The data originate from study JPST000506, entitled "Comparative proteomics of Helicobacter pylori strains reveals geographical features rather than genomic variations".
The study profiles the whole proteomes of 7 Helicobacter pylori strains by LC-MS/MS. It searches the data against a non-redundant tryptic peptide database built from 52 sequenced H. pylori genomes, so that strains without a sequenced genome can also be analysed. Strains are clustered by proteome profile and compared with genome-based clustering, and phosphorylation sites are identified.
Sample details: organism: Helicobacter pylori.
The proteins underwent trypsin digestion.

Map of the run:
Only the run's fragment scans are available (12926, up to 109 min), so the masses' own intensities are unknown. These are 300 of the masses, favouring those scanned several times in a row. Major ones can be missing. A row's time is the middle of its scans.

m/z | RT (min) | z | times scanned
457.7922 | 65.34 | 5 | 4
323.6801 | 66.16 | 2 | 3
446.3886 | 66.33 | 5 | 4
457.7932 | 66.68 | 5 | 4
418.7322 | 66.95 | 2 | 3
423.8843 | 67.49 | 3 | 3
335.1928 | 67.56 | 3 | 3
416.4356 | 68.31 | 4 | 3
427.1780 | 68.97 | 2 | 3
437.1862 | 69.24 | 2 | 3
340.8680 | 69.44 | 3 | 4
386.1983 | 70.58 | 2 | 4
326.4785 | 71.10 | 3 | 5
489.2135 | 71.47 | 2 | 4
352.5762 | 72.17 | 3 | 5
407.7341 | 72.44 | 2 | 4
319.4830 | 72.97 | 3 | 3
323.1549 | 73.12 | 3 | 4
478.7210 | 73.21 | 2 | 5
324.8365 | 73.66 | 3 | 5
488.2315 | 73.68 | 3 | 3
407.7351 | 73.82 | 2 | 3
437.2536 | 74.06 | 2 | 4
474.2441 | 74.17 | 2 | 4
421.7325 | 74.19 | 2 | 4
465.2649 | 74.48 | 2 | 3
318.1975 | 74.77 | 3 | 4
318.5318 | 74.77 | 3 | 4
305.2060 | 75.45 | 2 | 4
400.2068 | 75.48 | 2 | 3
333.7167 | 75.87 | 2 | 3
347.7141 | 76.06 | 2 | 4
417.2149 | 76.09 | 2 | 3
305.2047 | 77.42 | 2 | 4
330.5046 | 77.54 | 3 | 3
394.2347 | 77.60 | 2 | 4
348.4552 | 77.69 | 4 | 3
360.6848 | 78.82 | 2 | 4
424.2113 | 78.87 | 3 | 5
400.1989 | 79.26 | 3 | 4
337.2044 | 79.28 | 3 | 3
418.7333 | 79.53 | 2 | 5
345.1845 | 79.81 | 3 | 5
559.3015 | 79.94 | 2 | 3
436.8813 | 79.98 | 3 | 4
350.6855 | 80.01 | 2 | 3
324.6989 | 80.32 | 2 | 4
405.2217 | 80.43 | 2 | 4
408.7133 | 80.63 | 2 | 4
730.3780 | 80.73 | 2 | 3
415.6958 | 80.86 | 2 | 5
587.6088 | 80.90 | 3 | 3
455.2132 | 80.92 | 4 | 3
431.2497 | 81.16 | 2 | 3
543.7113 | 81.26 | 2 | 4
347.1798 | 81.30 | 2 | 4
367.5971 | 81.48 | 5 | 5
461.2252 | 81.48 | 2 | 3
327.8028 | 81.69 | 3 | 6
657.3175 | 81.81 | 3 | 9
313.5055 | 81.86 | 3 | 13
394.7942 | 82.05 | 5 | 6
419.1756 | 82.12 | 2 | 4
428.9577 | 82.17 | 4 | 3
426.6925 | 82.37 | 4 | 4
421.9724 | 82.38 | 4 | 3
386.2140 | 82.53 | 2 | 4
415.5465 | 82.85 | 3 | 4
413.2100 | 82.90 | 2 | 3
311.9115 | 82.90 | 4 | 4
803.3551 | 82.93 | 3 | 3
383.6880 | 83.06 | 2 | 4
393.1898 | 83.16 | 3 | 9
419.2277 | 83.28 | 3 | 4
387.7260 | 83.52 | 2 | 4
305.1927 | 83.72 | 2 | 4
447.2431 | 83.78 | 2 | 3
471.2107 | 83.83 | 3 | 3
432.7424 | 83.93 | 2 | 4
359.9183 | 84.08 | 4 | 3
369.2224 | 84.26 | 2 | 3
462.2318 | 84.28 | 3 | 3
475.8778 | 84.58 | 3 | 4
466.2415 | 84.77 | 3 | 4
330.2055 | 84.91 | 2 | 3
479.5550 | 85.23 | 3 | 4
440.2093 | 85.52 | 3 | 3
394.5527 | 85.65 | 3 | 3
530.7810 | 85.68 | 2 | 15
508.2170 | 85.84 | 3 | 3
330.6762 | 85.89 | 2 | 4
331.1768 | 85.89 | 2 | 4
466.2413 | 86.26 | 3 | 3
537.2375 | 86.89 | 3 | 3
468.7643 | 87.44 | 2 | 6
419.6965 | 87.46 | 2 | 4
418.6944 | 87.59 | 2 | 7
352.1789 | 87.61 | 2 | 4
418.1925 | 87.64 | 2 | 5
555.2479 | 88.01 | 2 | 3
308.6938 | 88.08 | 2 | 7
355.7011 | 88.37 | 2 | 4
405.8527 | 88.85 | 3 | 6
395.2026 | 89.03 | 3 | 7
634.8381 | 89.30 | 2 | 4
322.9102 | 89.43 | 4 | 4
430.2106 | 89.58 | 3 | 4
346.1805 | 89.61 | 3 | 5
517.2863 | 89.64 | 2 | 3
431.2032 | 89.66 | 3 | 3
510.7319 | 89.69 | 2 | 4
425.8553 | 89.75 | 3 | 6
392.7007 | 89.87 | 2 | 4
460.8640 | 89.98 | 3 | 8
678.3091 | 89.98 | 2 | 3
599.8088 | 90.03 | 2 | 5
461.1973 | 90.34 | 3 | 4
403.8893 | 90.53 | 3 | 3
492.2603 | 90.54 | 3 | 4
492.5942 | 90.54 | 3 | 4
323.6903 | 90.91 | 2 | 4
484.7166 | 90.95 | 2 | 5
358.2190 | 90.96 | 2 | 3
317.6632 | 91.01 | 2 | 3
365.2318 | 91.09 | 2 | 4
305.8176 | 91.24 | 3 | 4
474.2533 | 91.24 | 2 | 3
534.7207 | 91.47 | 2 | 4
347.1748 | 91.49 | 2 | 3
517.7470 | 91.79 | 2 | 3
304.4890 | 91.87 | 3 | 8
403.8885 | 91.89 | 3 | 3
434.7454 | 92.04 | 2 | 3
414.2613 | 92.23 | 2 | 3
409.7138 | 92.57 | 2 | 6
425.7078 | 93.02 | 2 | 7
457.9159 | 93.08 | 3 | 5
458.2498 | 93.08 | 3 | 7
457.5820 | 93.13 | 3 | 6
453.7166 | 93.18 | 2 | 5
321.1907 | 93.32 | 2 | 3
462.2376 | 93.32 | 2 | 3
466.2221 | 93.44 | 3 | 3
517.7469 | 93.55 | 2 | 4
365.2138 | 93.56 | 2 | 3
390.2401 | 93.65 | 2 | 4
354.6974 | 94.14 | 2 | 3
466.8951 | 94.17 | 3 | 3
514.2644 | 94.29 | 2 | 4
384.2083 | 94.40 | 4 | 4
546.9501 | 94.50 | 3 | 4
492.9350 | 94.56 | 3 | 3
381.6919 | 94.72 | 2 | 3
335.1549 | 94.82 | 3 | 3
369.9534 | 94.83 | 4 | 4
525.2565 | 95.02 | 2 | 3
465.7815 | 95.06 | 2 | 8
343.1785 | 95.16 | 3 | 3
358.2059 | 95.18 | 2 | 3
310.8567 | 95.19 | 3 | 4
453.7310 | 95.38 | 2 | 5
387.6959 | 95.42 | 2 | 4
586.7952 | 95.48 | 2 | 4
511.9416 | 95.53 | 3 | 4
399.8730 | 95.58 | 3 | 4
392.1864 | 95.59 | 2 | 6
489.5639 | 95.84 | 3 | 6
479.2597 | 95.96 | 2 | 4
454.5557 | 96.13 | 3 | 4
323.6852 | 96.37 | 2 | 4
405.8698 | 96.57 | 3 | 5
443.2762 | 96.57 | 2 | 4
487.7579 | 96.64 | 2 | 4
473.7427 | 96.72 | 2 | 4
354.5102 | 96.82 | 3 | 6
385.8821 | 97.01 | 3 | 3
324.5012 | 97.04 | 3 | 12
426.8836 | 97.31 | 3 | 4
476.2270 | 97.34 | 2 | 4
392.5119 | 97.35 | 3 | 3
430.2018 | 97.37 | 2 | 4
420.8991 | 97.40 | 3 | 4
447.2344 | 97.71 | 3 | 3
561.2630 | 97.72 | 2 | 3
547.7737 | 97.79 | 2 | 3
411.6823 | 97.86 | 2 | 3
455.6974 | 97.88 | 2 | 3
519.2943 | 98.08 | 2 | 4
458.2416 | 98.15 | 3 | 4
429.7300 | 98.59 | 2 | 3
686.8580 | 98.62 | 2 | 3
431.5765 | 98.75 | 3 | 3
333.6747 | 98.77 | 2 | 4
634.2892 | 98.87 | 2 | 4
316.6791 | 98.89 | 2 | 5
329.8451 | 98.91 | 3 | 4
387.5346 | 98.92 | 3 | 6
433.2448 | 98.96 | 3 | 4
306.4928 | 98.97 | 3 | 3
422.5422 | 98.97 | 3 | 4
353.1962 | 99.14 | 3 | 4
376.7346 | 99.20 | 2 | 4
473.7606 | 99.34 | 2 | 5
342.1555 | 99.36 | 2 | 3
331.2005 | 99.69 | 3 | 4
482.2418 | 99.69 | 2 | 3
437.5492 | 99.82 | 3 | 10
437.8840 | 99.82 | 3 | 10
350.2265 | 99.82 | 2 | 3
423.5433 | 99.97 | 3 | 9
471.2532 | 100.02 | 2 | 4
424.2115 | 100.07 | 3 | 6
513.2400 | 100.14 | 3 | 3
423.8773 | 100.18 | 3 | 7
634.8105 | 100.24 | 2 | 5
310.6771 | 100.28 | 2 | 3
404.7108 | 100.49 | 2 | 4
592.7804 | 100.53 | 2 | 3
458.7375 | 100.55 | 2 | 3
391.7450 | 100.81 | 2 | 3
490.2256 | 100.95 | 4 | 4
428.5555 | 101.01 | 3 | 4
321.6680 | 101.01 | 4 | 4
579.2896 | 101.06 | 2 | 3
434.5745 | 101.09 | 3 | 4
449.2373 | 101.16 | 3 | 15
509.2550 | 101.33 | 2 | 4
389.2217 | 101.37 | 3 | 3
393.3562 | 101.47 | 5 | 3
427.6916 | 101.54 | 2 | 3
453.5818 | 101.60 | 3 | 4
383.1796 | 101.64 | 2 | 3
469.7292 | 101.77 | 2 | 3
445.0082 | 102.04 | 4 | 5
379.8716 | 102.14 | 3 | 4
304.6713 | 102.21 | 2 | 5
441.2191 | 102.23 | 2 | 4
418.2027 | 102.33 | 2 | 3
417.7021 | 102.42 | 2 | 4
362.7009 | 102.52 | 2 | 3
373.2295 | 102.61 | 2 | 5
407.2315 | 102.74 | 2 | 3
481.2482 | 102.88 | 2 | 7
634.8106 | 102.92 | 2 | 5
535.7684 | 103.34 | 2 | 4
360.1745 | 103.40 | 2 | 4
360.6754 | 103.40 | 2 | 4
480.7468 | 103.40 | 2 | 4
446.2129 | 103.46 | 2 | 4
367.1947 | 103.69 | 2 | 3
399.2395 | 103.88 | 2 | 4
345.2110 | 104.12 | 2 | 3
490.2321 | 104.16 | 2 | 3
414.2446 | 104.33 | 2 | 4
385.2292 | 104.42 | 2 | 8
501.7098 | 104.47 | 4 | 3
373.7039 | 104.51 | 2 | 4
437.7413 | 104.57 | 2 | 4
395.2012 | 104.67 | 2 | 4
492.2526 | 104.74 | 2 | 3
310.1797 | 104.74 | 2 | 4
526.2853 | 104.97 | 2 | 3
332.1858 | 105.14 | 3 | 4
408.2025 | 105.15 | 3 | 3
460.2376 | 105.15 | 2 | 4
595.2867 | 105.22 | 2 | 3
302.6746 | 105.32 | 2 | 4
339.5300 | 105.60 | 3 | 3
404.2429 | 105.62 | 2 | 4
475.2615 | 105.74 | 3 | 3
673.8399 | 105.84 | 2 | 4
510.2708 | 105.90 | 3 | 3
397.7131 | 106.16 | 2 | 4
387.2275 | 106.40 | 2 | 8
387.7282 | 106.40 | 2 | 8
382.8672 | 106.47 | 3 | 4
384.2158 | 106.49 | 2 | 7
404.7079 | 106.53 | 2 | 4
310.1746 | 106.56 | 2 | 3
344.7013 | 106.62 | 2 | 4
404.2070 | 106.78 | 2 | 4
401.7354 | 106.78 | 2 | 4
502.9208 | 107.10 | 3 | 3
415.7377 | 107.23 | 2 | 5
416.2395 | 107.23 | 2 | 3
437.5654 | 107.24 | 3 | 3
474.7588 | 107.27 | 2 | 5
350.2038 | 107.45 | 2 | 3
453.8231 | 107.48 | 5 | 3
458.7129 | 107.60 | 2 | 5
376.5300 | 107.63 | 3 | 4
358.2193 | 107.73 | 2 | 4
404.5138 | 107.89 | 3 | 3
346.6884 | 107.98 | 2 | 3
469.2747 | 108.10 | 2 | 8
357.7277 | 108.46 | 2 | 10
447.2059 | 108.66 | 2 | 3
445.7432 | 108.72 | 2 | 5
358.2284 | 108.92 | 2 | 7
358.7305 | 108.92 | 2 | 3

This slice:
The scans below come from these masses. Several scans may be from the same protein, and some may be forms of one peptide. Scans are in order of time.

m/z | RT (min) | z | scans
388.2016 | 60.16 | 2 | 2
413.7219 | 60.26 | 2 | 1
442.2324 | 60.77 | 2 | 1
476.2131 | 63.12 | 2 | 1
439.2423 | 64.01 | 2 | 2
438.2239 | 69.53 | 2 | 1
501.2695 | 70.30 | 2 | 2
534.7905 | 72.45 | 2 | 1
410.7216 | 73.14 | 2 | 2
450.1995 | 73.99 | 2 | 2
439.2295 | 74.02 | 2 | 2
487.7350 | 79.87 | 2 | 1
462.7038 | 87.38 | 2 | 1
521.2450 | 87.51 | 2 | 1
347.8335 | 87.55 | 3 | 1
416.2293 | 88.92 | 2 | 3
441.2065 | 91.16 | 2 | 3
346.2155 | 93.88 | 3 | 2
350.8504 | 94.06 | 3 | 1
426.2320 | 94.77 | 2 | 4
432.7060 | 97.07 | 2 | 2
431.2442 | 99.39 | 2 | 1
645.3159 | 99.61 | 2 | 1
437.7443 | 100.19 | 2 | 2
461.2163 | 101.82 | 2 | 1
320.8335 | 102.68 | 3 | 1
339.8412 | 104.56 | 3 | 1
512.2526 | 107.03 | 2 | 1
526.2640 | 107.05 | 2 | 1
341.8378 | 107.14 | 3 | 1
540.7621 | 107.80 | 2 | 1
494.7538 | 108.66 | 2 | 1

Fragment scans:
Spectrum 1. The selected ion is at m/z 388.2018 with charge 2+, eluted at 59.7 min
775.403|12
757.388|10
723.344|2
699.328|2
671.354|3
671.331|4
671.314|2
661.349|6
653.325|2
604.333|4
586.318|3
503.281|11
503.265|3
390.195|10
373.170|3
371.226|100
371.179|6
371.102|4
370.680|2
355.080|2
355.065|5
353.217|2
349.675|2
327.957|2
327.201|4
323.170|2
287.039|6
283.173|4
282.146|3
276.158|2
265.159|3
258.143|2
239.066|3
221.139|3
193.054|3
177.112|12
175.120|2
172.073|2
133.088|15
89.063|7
Suggested sequence: NGTINEK (45%); alternatively NGTLNEK (45%)
The sequence fits with Ile and with Leu.
Source protein: Cytotoxin associated protein A (cagA, Q14U67)
Interpreted peaks (best match): y4 at 503.281, y3 at 390.195, y6 at 661.349, y5 at 604.333, y3-NH3 at 373.170, y5-H2O at 586.318, y2-H2O at 258.143, y2 at 276.158, b2 at 172.073

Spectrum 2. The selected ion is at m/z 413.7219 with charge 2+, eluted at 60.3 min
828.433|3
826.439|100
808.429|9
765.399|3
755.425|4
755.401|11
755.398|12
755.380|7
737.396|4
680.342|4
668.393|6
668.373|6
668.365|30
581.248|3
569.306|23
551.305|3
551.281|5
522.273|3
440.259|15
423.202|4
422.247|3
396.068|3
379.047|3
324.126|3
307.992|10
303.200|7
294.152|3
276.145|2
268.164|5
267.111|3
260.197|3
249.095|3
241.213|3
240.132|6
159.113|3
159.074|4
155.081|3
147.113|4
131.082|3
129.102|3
Suggested sequence: ASVEHGVK (99%)
Source protein: Cytotoxin associated protein A (cagA, Q14U67)
Interpreted peaks: precursor at 826.439, y5 at 569.306, y4 at 440.259, y7 at 755.401, y3 at 303.200, y6 at 668.373, b3-H2O at 240.132, b7 at 680.342, y1 at 147.113, b2 at 159.074, y7-H2O at 737.396, a2 at 131.082, y1-H2O at 129.102, y4-H2O at 422.247, y5-H2O 2+ at 276.145

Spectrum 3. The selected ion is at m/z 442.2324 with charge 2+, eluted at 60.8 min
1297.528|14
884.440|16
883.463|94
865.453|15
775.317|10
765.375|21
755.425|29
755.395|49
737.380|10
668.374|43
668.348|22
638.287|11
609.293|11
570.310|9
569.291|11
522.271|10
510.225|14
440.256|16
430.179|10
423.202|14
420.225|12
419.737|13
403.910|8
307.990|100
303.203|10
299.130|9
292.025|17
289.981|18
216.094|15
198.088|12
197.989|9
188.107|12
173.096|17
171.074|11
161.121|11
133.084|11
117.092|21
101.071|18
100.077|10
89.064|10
Against scan 2, the neutral mass is about 57.02 Da heavier. Recurring here: that scan's y3, y4, y6 and y7. Shifted by that mass: that scan's b2 to 216.094.
Suggested sequence: [Carbamidomethyl]-ASVEHGVK (80%); alternatively something unlisted (20%)
Source protein: Cytotoxin associated protein A (cagA, Q14U67), if the peptide is right
Interpreted peaks: y7 at 755.395, y6 at 668.374, a1 at 101.071, y4 at 440.256, b2 at 216.094, b2-H2O at 198.088, y5 at 569.291, b6 at 638.287, y7-H2O at 737.380, y3 at 303.203

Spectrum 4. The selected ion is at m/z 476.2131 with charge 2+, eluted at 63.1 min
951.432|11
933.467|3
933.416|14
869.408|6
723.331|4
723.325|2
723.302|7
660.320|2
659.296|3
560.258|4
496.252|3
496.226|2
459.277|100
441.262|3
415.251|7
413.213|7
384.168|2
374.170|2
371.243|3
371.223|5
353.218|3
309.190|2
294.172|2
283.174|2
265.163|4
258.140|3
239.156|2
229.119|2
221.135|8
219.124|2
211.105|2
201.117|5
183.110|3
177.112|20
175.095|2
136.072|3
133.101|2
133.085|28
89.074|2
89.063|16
Suggested sequence: EVYM[Oxidation]HEK (90%)
Source protein: Transcriptional regulatory protein ArsR (arsR, O24973)
Interpreted peaks: y5 at 723.302, y3 at 413.213, y4 at 560.258, y2-H2O at 258.140, y4-CH4SO at 496.252, b3-H2O at 374.170, b2-H2O at 211.105, b2 at 229.119

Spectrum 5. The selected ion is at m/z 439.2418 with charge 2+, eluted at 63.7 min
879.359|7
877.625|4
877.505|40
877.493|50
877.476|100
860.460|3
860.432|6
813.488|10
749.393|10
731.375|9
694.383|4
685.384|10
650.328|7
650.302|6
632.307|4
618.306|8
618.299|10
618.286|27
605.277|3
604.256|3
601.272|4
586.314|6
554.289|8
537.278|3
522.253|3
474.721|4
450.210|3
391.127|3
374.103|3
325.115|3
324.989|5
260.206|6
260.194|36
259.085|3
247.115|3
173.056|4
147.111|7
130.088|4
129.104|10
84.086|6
Suggested sequence: KVQM[Oxidation]DIK (98%)
Source protein: Small ribosomal subunit protein uS13 (rpsM, P56020)
Interpreted peaks: precursor at 877.476, y2 at 260.194, b5 at 618.286, y6 at 749.393, y6-CH4SO at 685.384, b6 at 731.375, b5-CH4SO at 554.289, y1 at 147.111, y5 at 650.302, y5-CH4SO at 586.314, y5-H2O at 632.307, y1-NH3 at 130.088, b5-NH3 at 601.272, internal QM[Oxidation]D at 391.127, y4 at 522.253

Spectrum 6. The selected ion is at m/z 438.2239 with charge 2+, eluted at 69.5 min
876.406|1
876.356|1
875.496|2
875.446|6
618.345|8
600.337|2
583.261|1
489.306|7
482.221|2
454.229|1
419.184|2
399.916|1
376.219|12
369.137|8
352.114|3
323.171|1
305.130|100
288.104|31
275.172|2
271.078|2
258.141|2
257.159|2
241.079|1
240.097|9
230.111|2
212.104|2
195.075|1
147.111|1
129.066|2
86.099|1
Suggested sequence: EQELTQK (99%)
Source protein: Cytotoxin associated protein A (cagA, Q14U67)
Interpreted peaks: y3 at 376.219, b2-H2O at 240.097, y5 at 618.345, b3-H2O at 369.137, y4 at 489.306, precursor at 875.446, y5-H2O at 600.337, y2-NH3 at 258.141, a2 at 230.111, b4-H2O at 482.221, y2-H2O at 257.159, y2 at 275.172, b2-NH3 at 241.079, y1 at 147.111, b5-H2O at 583.261, imm(L/I) at 86.099

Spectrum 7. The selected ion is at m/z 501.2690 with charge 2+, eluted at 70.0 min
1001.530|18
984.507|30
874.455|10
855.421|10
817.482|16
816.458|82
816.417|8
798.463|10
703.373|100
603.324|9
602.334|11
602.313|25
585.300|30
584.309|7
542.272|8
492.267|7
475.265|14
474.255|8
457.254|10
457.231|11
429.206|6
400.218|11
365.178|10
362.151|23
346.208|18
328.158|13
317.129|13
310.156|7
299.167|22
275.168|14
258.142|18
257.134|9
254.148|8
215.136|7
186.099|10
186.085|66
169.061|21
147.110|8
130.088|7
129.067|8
Suggested sequence: GQLTQQAQK (99%)
Source protein: Cytotoxin associated protein A (cagA, Q14U67)
Interpreted peaks: y6 at 703.373, y7 at 816.458, b2 at 186.085, y5-NH3 at 585.300, b3 at 299.167, b2-NH3 at 169.061, y2-NH3 at 258.142, precursor at 1001.530, y3 at 346.208, y2 at 275.168, internal QQA at 328.158, y4-NH3 at 457.231, y5 at 602.334, b4 at 400.218, b8 at 855.421, y1 at 147.110, y4 at 474.255, y1-NH3 at 130.088, internal LT at 215.136, precursor-H2O 2+ at 492.267, internal TQQA at 429.206

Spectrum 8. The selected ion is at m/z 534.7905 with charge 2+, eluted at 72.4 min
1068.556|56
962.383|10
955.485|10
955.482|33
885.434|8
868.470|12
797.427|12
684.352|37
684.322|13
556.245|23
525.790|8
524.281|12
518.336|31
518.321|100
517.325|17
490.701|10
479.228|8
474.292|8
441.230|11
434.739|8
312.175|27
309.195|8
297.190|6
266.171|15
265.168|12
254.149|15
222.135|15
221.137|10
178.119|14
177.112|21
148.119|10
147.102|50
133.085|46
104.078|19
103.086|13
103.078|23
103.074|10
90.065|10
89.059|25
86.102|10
Suggested sequence: ISAIKDEHR (99%)
Source protein: Phosphogluconate dehydratase (edd, P56111)
Interpreted peaks: y5 at 684.352, y2 at 312.175, y4 at 556.245, b3-H2O at 254.149, y7 at 868.470, y6 at 797.427, y8 at 955.485, y7 2+ at 434.739, precursor-H2O 2+ at 525.790

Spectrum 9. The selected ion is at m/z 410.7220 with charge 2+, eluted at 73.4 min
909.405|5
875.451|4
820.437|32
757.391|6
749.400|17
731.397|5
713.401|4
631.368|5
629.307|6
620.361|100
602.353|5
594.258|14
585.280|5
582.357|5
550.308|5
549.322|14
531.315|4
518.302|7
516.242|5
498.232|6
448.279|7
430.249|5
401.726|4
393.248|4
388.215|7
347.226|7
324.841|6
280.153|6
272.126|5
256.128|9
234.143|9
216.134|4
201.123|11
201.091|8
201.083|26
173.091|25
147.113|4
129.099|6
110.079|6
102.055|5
Suggested sequence: AEATTLSK (99%)
Source protein: Cytotoxin associated protein A (cagA, Q14U67)
Interpreted peaks: y6 at 620.361, precursor at 820.437, a2 at 173.091, y7 at 749.400, y5 at 549.322, internal LS at 201.123, y2 at 234.143, b2 at 201.091, y4 at 448.279, y3 at 347.226, y6-H2O at 602.353, y7-H2O at 731.397, imm(E) at 102.055, b3 at 272.126, y5-H2O at 531.315, precursor-H2O 2+ at 401.726, y1 at 147.113, y2-H2O at 216.134

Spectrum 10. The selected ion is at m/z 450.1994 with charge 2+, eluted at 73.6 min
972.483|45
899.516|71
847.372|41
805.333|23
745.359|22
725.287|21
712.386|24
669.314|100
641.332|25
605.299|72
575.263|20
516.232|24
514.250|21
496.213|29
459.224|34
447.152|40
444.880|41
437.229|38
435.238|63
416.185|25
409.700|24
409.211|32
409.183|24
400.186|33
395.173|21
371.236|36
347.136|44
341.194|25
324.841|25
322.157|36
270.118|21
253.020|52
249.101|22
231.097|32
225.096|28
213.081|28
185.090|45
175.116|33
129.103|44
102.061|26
Suggested sequence: ETSM[Oxidation]LM[Oxidation]R (95%)
Source protein: Cytotoxin associated protein A (cagA, Q14U67)
Interpreted peaks: y5 at 669.314, y3 at 435.238, b4-H2O at 447.152, y2 at 322.157, y1 at 175.116, b2 at 231.097, b5-CH4SO at 514.250, b6 at 725.287

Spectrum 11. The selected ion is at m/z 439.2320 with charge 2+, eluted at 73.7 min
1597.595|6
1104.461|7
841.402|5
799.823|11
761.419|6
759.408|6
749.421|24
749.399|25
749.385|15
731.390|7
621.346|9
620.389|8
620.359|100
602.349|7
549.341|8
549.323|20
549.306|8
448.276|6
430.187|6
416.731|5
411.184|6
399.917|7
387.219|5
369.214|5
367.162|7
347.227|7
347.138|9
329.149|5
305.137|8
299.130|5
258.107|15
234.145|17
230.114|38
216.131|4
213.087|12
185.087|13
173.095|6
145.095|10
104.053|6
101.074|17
Against scan 9, the neutral mass is about 57.02 Da heavier. Shared peaks include scan 9's y2, y3, y4, y5, y6 and y7. Moved by the same mass: scan 9's b2 to 258.107, b3 to 329.149.
Suggested sequence: [Carbamidomethyl]-AEATTLSK (85%); alternatively something unlisted (15%)
Source protein: Cytotoxin associated protein A (cagA, Q14U67)
Interpreted peaks: y6 at 620.359, a2 at 230.114, y7 at 749.399, y5 at 549.323, y2 at 234.145, b2 at 258.107, y7-H2O at 731.390, y6-H2O at 602.349, y3 at 347.227, b4 at 430.187, y4 at 448.276, b3 at 329.149, y2-H2O at 216.131

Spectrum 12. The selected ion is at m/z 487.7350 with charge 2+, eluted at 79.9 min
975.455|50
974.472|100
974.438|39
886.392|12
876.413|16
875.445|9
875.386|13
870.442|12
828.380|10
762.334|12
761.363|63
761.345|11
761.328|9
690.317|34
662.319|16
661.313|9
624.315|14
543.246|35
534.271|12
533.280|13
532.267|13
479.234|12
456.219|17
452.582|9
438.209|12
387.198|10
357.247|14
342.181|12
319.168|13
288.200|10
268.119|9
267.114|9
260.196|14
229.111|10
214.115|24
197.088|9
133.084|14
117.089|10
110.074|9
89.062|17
Suggested sequence: VNAFSHGDK (99%)
Source protein: a variant or close relative of Methyl-accepting chemotaxis protein TlpB (tlpB, A0A7K1NYX8)
Interpreted peaks: precursor at 974.472, y7 at 761.363, y5 at 543.246, y6 at 690.317, b2 at 214.115, y4 at 456.219, y8 at 875.386, y8 2+ at 438.209, precursor-NH3 2+ at 479.234, b8 at 828.380, imm(H) at 110.074, b2-NH3 at 197.088

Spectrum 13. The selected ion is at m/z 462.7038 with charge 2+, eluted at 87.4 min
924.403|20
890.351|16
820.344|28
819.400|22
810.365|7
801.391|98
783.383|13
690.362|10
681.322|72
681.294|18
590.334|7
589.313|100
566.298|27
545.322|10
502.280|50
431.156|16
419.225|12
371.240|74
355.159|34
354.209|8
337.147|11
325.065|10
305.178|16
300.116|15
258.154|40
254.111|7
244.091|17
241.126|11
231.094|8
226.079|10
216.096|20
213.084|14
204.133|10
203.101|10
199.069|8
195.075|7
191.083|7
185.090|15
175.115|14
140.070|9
Suggested sequence: NEDFNTGK (99%)
Source protein: Cytotoxin associated protein A (cagA, Q14U67)
Interpreted peaks: y6 at 681.322, y5 at 566.298, precursor at 924.403, a2 at 216.096, b2 at 244.091, y3 at 305.178, y4 at 419.225, y2 at 204.133, b2-H2O at 226.079, y7 at 810.365

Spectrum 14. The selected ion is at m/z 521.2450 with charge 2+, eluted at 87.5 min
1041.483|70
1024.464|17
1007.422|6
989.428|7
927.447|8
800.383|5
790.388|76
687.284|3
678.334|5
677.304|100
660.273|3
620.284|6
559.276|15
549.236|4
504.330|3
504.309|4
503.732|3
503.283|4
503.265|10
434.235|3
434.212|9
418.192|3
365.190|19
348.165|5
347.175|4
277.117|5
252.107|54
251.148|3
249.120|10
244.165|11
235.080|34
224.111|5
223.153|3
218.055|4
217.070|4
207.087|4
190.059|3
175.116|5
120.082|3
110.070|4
Suggested sequence: NHIGADC[Carbamidomethyl]VR (99%)
Source protein: Succinyldiaminopimelate transaminase (HGK51_03070, A0ABD7CBV6)
Interpreted peaks: y6 at 677.304, y7 at 790.388, precursor at 1041.483, b2 at 252.107, b2-NH3 at 235.080, b3 at 365.190, y3 at 434.212, y8 at 927.447, y5 at 620.284, y1 at 175.116, a2 at 224.111, b3-NH3 at 348.165, imm(H) at 110.070, y4 at 549.236, b3-H2O at 347.175, internal HI-CO at 223.153, internal HI at 251.148, y6-NH3 at 660.273

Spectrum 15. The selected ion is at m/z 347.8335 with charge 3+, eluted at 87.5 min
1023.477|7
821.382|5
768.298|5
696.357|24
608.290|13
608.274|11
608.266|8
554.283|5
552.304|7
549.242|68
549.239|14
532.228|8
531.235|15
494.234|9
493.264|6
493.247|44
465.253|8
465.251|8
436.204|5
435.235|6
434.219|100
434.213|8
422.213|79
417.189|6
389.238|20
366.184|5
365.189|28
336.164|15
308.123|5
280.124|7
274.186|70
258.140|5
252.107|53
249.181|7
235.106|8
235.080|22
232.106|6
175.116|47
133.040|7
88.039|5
Same neutral mass as scan 14, at another charge and at about the same time. Recurring here: that scan's b2, b3, y1, y3 and y4.
Suggested sequence: NHIGADC[Carbamidomethyl]VR (99%)
Source protein: Succinyldiaminopimelate transaminase (HGK51_03070, A0ABD7CBV6)
Interpreted peaks: y3 at 434.219, b4 at 422.213, y2 at 274.186, y4 at 549.242, b2 at 252.107, y1 at 175.116, b5 at 493.247, b3 at 365.189, b2-NH3 at 235.080, y4-H2O at 531.235, b6 at 608.274, a5 at 465.253, y3-NH3 at 417.189, imm(D) at 88.039, b7 at 768.298

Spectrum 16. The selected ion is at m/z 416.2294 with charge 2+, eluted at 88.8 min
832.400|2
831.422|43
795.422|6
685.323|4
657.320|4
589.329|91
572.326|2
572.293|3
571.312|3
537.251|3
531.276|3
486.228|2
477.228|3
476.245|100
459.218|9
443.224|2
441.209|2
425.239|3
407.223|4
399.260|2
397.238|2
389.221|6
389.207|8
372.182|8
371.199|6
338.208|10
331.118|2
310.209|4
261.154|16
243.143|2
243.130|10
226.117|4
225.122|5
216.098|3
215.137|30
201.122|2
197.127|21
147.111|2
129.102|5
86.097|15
Suggested sequence: EILSQNK (50%); alternatively EIISQNK (50%)
The sequence fits with Ile and with Leu.
Source protein: Chromosomal replication initiator protein DnaA (dnaA, O26057) (or a close relative)
Interpreted peaks (best match): y4 at 476.245, y5 at 589.329, a2 at 215.137, y2 at 261.154, imm(L/I) at 86.097, b3-H2O at 338.208, b2 at 243.130, y4-NH3 at 459.218, y3-NH3 at 372.182, y3 at 389.221, y3-H2O at 371.199, b2-H2O at 225.122, y1-H2O at 129.102, precursor-H2O 2+ at 407.223, internal SQ at 216.098, y5-NH3 at 572.293, b4-H2O at 425.239, b5 at 571.312, y2-H2O at 243.143, y1 at 147.111, internal LSQN at 443.224, internal LS at 201.122

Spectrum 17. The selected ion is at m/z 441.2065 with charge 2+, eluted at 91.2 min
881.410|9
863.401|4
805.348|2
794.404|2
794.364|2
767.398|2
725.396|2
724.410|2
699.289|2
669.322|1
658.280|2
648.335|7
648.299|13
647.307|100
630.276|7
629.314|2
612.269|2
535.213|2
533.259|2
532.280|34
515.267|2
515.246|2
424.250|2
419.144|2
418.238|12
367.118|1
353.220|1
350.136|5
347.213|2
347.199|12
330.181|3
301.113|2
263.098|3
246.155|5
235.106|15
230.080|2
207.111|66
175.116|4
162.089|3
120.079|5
Suggested sequence: SFDNATAR (99%)
Source protein: Methyl-accepting chemotaxis protein TlpB (tlpB, A0A7K1NYX8)
Interpreted peaks: y6 at 647.307, a2 at 207.111, y5 at 532.280, b2 at 235.106, y4 at 418.238, y3 at 347.199, precursor at 881.410, y6-NH3 at 630.276, imm(F) at 120.079, y2 at 246.155, b3 at 350.136, y1 at 175.116, y3-NH3 at 330.181, y7 at 794.364, b5 at 535.213, internal DNA at 301.113, y5-NH3 at 515.246

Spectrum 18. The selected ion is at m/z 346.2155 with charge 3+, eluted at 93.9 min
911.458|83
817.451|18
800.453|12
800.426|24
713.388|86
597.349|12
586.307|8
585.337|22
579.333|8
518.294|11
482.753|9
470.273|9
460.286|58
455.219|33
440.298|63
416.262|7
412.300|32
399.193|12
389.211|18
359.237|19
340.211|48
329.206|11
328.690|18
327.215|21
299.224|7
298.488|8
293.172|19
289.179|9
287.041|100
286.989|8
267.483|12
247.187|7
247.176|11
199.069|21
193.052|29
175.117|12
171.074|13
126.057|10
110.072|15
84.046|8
Suggested sequence: RAVLHTALR (99%)
Source protein: Glucose-6-phosphate isomerase (pgi, Q9ZK49)
Interpreted peaks: b4 at 440.298, y4 at 460.286, precursor-H2O 3+ at 340.211, a4 at 412.300, b3 at 327.215, y3 at 359.237, imm(H) at 110.072, y5 at 597.349, y1 at 175.117, b5 2+ at 289.179, y5-H2O at 579.333, a3 at 299.224

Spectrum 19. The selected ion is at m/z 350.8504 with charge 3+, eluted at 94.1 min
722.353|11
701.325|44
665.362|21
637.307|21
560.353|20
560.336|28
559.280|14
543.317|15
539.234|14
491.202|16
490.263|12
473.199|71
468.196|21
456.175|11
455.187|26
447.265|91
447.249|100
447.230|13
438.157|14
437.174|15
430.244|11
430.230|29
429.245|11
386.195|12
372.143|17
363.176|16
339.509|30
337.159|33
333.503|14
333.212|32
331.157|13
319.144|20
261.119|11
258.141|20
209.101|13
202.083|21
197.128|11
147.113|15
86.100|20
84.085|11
Suggested sequence: NSSTTLNSVK (99%)
Source protein: Methyl-accepting chemotaxis protein TlpB (tlpB, A0A7K1NYX8)
Interpreted peaks: y4 at 447.249, b5-H2O at 473.199, y3 at 333.212, y4-NH3 at 430.230, y5 at 560.336, b2 at 202.083, b4-H2O at 372.143, b5 at 491.202, y1 at 147.113, y5-NH3 at 543.317, y4-H2O at 429.245, a3 at 261.119

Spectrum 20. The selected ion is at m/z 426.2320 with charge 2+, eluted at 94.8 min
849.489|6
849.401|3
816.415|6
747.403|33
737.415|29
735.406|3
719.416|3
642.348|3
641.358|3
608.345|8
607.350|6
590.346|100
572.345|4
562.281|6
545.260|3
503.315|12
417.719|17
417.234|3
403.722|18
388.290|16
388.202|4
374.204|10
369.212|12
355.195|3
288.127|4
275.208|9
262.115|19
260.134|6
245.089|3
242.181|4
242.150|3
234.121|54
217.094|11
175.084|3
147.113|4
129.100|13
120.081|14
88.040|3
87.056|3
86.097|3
Suggested sequence: NFSDIKK (70%); alternatively NFSDLKK (25%)
The sequence fits with Ile and with Leu.
Source protein: Cytotoxin associated protein A (cagA, Q14U67)
Interpreted peaks (best match): y5 at 590.346, a2 at 234.121, y6 at 737.415, b2 at 262.115, precursor-NH3 2+ at 417.719, y3 at 388.290, imm(F) at 120.081, y1-H2O at 129.100, y6 2+ at 369.212, y4 at 503.315, y2 at 275.208, y5-H2O at 572.345, y1 at 147.113, imm(D) at 88.040, precursor-H2O 2+ at 417.234, imm(L/I) at 86.097, b2-NH3 at 245.089, a1 at 87.056, y6-H2O at 719.416

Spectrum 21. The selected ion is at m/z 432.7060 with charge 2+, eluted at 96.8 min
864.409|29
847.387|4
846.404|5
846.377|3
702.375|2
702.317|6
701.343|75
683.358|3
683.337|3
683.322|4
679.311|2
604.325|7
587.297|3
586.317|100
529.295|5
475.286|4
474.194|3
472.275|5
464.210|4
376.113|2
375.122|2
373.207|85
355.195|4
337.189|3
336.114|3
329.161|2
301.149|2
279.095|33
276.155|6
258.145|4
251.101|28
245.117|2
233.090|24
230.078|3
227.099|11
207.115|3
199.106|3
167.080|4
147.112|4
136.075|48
Suggested sequence: YDGGVPEK (99%)
Source protein: Methyl-accepting chemotaxis protein TlpB (tlpB, A0A7K1NYX8)
Interpreted peaks: y6 at 586.317, y3 at 373.207, y7 at 701.343, imm(Y) at 136.075, b2 at 279.095, precursor at 864.409, a2 at 251.101, y2 at 276.155, y4 at 472.275, y5 at 529.295, y3-H2O at 355.195, y1 at 147.112, y2-H2O at 258.145, y7-H2O at 683.337, internal DGG at 230.078, b5-H2O at 474.194, b3 at 336.114

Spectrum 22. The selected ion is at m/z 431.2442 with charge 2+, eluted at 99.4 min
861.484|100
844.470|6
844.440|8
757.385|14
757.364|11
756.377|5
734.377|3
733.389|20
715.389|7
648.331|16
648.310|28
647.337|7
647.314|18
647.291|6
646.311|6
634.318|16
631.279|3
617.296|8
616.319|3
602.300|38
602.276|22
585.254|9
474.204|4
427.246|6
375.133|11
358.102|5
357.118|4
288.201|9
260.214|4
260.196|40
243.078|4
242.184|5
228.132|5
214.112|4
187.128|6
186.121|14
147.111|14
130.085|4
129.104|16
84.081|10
Against scan 5, the neutral mass is about 16.00 Da lighter. Shared peaks include that scan's y1 and y2. Shifted by that mass: scan 5's b5 to 602.300, b6 to 715.389, y5 to 634.318, y6 to 733.389.
Suggested sequence: KVQMDIK (95%)
Source protein: Small ribosomal subunit protein uS13 (rpsM, P56020)
Interpreted peaks: precursor at 861.484, y2 at 260.196, b5 at 602.300, y6 at 733.389, y5 at 634.318, y1 at 147.111, internal QMD at 375.133, imm(K-NH3) at 84.081, y5-NH3 at 617.296, b6 at 715.389, y2-H2O at 242.184, internal VQMD at 474.204, y1-NH3 at 130.085, y5-H2O at 616.319

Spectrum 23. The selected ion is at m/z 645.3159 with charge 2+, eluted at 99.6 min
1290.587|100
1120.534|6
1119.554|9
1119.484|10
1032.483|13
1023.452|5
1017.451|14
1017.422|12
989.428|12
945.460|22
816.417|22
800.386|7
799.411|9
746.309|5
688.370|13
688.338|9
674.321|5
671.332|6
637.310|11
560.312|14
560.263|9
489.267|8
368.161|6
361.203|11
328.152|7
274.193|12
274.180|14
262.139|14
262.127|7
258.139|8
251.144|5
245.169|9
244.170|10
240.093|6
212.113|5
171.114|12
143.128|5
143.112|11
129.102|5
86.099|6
Suggested sequence: GLSSEQQAQVDK (99%)
Source protein: Dentin sialophosphopreproprotein (F7218_01960, A0A7K1NZ44)
Interpreted peaks: y7 at 816.417, y8 at 945.460, y5 at 560.312, y2 at 262.139, y9 at 1032.483, y6 at 688.370, b2 at 171.114, y3 at 361.203, y10 2+ at 560.263, y4 at 489.267, y6-NH3 at 671.332, y1-H2O at 129.102

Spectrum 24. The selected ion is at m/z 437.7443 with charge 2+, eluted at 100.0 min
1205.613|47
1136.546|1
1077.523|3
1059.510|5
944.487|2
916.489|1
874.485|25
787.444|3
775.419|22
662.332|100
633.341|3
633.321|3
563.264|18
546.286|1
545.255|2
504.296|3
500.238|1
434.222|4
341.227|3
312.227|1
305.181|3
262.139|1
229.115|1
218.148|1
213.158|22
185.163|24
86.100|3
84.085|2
Suggested sequence: VLVEESAK (99%)
Source protein: Phosphogluconate dehydratase (edd, P56111)
Interpreted peaks: y6 at 662.332, precursor at 874.485, a2 at 185.163, b2 at 213.158, y7 at 775.419, y5 at 563.264, y4 at 434.222, y3 at 305.181, y5-H2O at 545.255, internal VE at 229.115, b3 at 312.227, y2 at 218.148

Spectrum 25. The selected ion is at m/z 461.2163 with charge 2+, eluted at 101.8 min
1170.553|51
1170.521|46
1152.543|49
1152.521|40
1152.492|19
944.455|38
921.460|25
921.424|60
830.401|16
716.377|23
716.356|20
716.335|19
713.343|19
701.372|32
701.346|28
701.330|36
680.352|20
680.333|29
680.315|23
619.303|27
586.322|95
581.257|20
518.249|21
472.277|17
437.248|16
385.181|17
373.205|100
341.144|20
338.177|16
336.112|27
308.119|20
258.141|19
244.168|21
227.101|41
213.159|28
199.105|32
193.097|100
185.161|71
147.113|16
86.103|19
Against scan 21, the neutral mass is about 57.02 Da heavier. Recurring here: that scan's y1, y3, y4, y6 and y7. Shifted by that mass: that scan's b2 to 336.112.
Suggested sequence: [Carbamidomethyl]-YDGGVPEK (85%); alternatively something unlisted (15%)
Source protein: Methyl-accepting chemotaxis protein TlpB (tlpB, A0A7K1NYX8)
Interpreted peaks: a1 at 193.097, y3 at 373.205, y6 at 586.322, precursor at 921.424, y7 at 701.346, b2 at 336.112, a2 at 308.119, y2-H2O at 258.141, y4 at 472.277, y1 at 147.113

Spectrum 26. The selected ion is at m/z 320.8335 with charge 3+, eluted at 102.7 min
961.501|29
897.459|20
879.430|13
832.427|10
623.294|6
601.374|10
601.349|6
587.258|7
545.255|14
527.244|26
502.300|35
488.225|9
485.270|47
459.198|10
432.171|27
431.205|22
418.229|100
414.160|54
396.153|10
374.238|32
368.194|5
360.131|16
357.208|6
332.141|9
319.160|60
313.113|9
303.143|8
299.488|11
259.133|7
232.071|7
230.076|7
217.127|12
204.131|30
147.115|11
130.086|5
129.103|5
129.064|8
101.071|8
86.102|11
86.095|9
Suggested sequence: GAAC[Carbamidomethyl]VQNLK (99%)
Source protein: Cytotoxin associated protein A (cagA, Q14U67)
Interpreted peaks: y4-NH3 at 485.270, y4 at 502.300, y3 at 374.238, a5 at 431.205, b4 at 360.131, y1 at 147.115, y7 at 832.427, y5 at 601.374, b5 at 459.198, imm(L/I) at 86.095, b2 at 129.064, a2 at 101.071, b6 at 587.258, y3-NH3 at 357.208, y1-H2O at 129.103, y1-NH3 at 130.086

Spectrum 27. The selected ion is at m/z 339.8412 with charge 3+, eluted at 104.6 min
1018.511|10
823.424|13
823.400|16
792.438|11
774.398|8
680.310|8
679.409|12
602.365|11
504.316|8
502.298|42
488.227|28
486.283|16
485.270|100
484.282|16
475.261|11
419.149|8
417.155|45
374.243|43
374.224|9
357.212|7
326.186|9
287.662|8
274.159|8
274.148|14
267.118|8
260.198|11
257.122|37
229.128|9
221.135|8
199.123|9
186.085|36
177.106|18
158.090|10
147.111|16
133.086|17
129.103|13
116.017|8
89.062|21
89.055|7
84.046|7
Relative to scan 26, the neutral mass is about 57.02 Da heavier. Recurring here: that scan's y1, y3 and y4. Shifted by that mass: scan 26's b2 to 186.085, b4 to 417.155.
Suggested sequence: [Carbamidomethyl]-GAAC[Carbamidomethyl]VQNLK (75%); alternatively something unlisted (25%)
Source protein: Cytotoxin associated protein A (cagA, Q14U67), if the peptide is right
Interpreted peaks: y4-NH3 at 485.270, b4 at 417.155, y3 at 374.243, y4 at 502.298, b3 at 257.122, b2 at 186.085, y1 at 147.111, y1-H2O at 129.103, y2 at 260.198, a2 at 158.090, a3 at 229.128, y3-NH3 at 357.212

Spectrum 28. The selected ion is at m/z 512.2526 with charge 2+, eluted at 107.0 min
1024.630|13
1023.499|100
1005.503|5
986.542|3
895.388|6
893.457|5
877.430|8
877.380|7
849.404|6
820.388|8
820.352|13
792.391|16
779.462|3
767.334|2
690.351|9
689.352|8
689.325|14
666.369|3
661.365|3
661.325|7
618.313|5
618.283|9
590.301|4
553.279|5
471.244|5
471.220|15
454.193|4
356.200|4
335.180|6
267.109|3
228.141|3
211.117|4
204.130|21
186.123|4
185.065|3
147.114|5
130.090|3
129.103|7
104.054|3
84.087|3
Suggested sequence: ARQDFAMGK (99%)
Source protein: Phosphogluconate dehydratase (edd, P56111)
Interpreted peaks: precursor at 1023.499, y2 at 204.130, b4 at 471.220, b6 at 689.325, b5 at 618.283, b7 at 820.388, b8 at 877.380, y1-H2O at 129.103, y3 at 335.180, y5 at 553.279, y1 at 147.114, b2-NH3 at 211.117, y2-H2O at 186.123, b3 at 356.200, a5 at 590.301, b4-NH3 at 454.193, imm(M) at 104.054, b2 at 228.141

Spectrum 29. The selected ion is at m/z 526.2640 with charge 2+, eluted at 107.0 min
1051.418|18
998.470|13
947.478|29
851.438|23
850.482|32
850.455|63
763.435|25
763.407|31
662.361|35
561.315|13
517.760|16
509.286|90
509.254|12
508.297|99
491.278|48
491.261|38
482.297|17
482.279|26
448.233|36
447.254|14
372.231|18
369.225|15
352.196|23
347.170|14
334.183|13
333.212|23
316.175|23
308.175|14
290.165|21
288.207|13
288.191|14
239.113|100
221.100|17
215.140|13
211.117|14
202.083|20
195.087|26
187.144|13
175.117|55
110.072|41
Suggested sequence: NSSTTLDSVK (99%)
Source protein: Methyl-accepting chemotaxis protein TlpB (tlpB, A0A7K1NYX8) (or a close relative)
Interpreted peaks: y4 at 448.233, y6 at 662.361, y7 at 763.407, y3 at 333.212, b2 at 202.083, y5 at 561.315

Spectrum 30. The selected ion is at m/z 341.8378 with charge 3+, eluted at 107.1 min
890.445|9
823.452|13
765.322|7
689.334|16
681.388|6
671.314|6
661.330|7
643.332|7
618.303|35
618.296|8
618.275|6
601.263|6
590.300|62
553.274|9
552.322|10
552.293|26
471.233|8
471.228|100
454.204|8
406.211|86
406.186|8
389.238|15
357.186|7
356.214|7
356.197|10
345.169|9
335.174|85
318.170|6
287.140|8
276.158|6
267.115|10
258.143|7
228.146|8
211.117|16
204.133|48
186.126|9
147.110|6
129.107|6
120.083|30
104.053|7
Same neutral mass as scan 28, in a different charge state and at about the same time. Recurring here: scan 28's b2, b6, y1, y2, y3 and y5.
Suggested sequence: ARQDFAMGK (99%)
Source protein: Phosphogluconate dehydratase (edd, P56111)
Interpreted peaks: y4 at 406.211, y3 at 335.174, a5 at 590.300, y2 at 204.133, b5 at 618.303, imm(F) at 120.083, b2-NH3 at 211.117, b6 at 689.334, b6 2+ at 345.169, y5 at 553.274, b4-NH3 at 454.204, b4 at 471.233, b2 at 228.146, imm(M) at 104.053, b6-H2O at 671.314, y1 at 147.110, b5-NH3 at 601.263

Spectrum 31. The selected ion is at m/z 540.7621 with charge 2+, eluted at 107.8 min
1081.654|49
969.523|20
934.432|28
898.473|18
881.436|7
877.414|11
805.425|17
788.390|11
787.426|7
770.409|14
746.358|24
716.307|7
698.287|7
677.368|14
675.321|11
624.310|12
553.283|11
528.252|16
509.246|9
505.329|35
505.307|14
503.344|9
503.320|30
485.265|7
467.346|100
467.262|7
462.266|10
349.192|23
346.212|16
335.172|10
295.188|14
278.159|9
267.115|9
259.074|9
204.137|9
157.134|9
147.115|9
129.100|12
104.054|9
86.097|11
Suggested sequence: [Carbamidomethyl]-ARQDFAMGK (35%); alternatively ARQD[Carbamidomethyl]FAMGK (20%); alternatively something unlisted (45%)
The fragments leave the site open.
Source protein: Phosphogluconate dehydratase (edd, P56111), if the peptide is right
Interpreted peaks (best match): b8 at 934.432, b6 at 746.358, b4 at 528.252, b7 at 877.414, y5 at 553.283, b5 at 675.321, y3 at 335.172, imm(M) at 104.054, y1 at 147.115, y2 at 204.137

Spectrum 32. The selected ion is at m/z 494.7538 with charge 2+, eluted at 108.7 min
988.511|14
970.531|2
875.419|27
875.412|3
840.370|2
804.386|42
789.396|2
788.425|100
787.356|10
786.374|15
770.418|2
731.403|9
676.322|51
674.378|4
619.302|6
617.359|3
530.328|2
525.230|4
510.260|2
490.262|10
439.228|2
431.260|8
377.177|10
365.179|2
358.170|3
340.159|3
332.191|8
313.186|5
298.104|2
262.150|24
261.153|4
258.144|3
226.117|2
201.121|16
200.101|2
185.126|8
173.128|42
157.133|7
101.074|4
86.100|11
Suggested sequence: IAQGELDSR (99%)
Source protein: ATP-dependent protease ATPase subunit HslU (hslU, O25254)
Interpreted peaks: y6 at 676.322, y7 at 804.386, y8 at 875.419, y2 at 262.150, y7-H2O at 786.374, y4 at 490.262, y3 at 377.177, y7-NH3 at 787.356, b2 at 185.126, a2 at 157.133, y5 at 619.302, b3 at 313.186, internal AQ at 200.101

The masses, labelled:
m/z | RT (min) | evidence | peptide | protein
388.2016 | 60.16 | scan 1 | NGTINEK (I or L uncertain) | cagA
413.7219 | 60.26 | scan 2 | ASVEHGVK | cagA
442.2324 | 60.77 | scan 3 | [Carbamidomethyl]-ASVEHGVK (uncertain) | cagA, if the peptide is right
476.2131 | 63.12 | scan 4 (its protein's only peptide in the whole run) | EVYM[Oxidation]HEK | arsR (rests on one peptide)
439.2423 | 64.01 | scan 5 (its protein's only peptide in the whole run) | KVQM[Oxidation]DIK | rpsM (rests on one peptide)
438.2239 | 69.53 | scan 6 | EQELTQK | cagA
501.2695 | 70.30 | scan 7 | GQLTQQAQK | cagA
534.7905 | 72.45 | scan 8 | ISAIKDEHR | edd
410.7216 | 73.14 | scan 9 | AEATTLSK | cagA
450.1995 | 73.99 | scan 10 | ETSM[Oxidation]LM[Oxidation]R | cagA
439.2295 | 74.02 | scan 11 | [Carbamidomethyl]-AEATTLSK | cagA
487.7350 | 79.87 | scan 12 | VNAFSHGDK | a variant or close relative of tlpB
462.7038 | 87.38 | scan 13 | NEDFNTGK | cagA
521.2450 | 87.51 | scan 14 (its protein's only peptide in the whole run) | NHIGADC[Carbamidomethyl]VR | Succinyldiaminopimelate transaminase (A0ABD7CBV6) (rests on one peptide)
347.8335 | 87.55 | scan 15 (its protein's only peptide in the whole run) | NHIGADC[Carbamidomethyl]VR | Succinyldiaminopimelate transaminase (A0ABD7CBV6) (rests on one peptide)
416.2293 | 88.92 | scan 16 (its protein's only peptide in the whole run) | EILSQNK (I or L uncertain) | dnaA (or a close relative) (rests on one peptide)
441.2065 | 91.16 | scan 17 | SFDNATAR | tlpB
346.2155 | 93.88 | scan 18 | RAVLHTALR | pgi
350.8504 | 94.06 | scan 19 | NSSTTLNSVK | tlpB
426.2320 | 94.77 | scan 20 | NFSDIKK (I or L uncertain) | cagA
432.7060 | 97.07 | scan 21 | YDGGVPEK | tlpB
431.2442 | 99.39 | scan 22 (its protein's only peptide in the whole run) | KVQMDIK | rpsM (rests on one peptide)
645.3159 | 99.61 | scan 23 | GLSSEQQAQVDK | Dentin sialophosphopreproprotein (A0A7K1NZ44)
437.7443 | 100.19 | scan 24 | VLVEESAK | edd
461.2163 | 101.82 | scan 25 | [Carbamidomethyl]-YDGGVPEK | tlpB
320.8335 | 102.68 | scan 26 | GAAC[Carbamidomethyl]VQNLK | cagA
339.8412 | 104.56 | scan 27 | [Carbamidomethyl]-GAAC[Carbamidomethyl]VQNLK (uncertain) | cagA, if the peptide is right
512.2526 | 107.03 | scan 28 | ARQDFAMGK | edd
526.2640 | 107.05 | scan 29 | NSSTTLDSVK | tlpB (or a close relative)
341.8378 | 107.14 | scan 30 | ARQDFAMGK | edd
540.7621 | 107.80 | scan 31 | [Carbamidomethyl]-ARQDFAMGK (only a guess) | edd, if the peptide is right
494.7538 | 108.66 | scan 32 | IAQGELDSR | hslU

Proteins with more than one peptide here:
- Scans 1, 2, 6, 7, 9, 10, 11, 13, 20 and 26: 9 peptides of Cytotoxin associated protein A (cagA, Q14U67). These scans cover residues 670-678, 817-833, 857-871, 1031-1037, 1107-1120 and 1198-1205 of its 1216 residues. Scans 3 and 27 may belong here too.
- Scans 8, 24, 28 and 30: 3 peptides of Phosphogluconate dehydratase (edd, P56111). These scans cover residues 193-201, 256-263 and 433-441 of its 608 residues. Scan 31 may belong here too.
- Scans 12, 17, 19, 21, 25 and 29: 5 peptides of Methyl-accepting chemotaxis protein TlpB (tlpB, A0A7K1NYX8) or of its close relatives.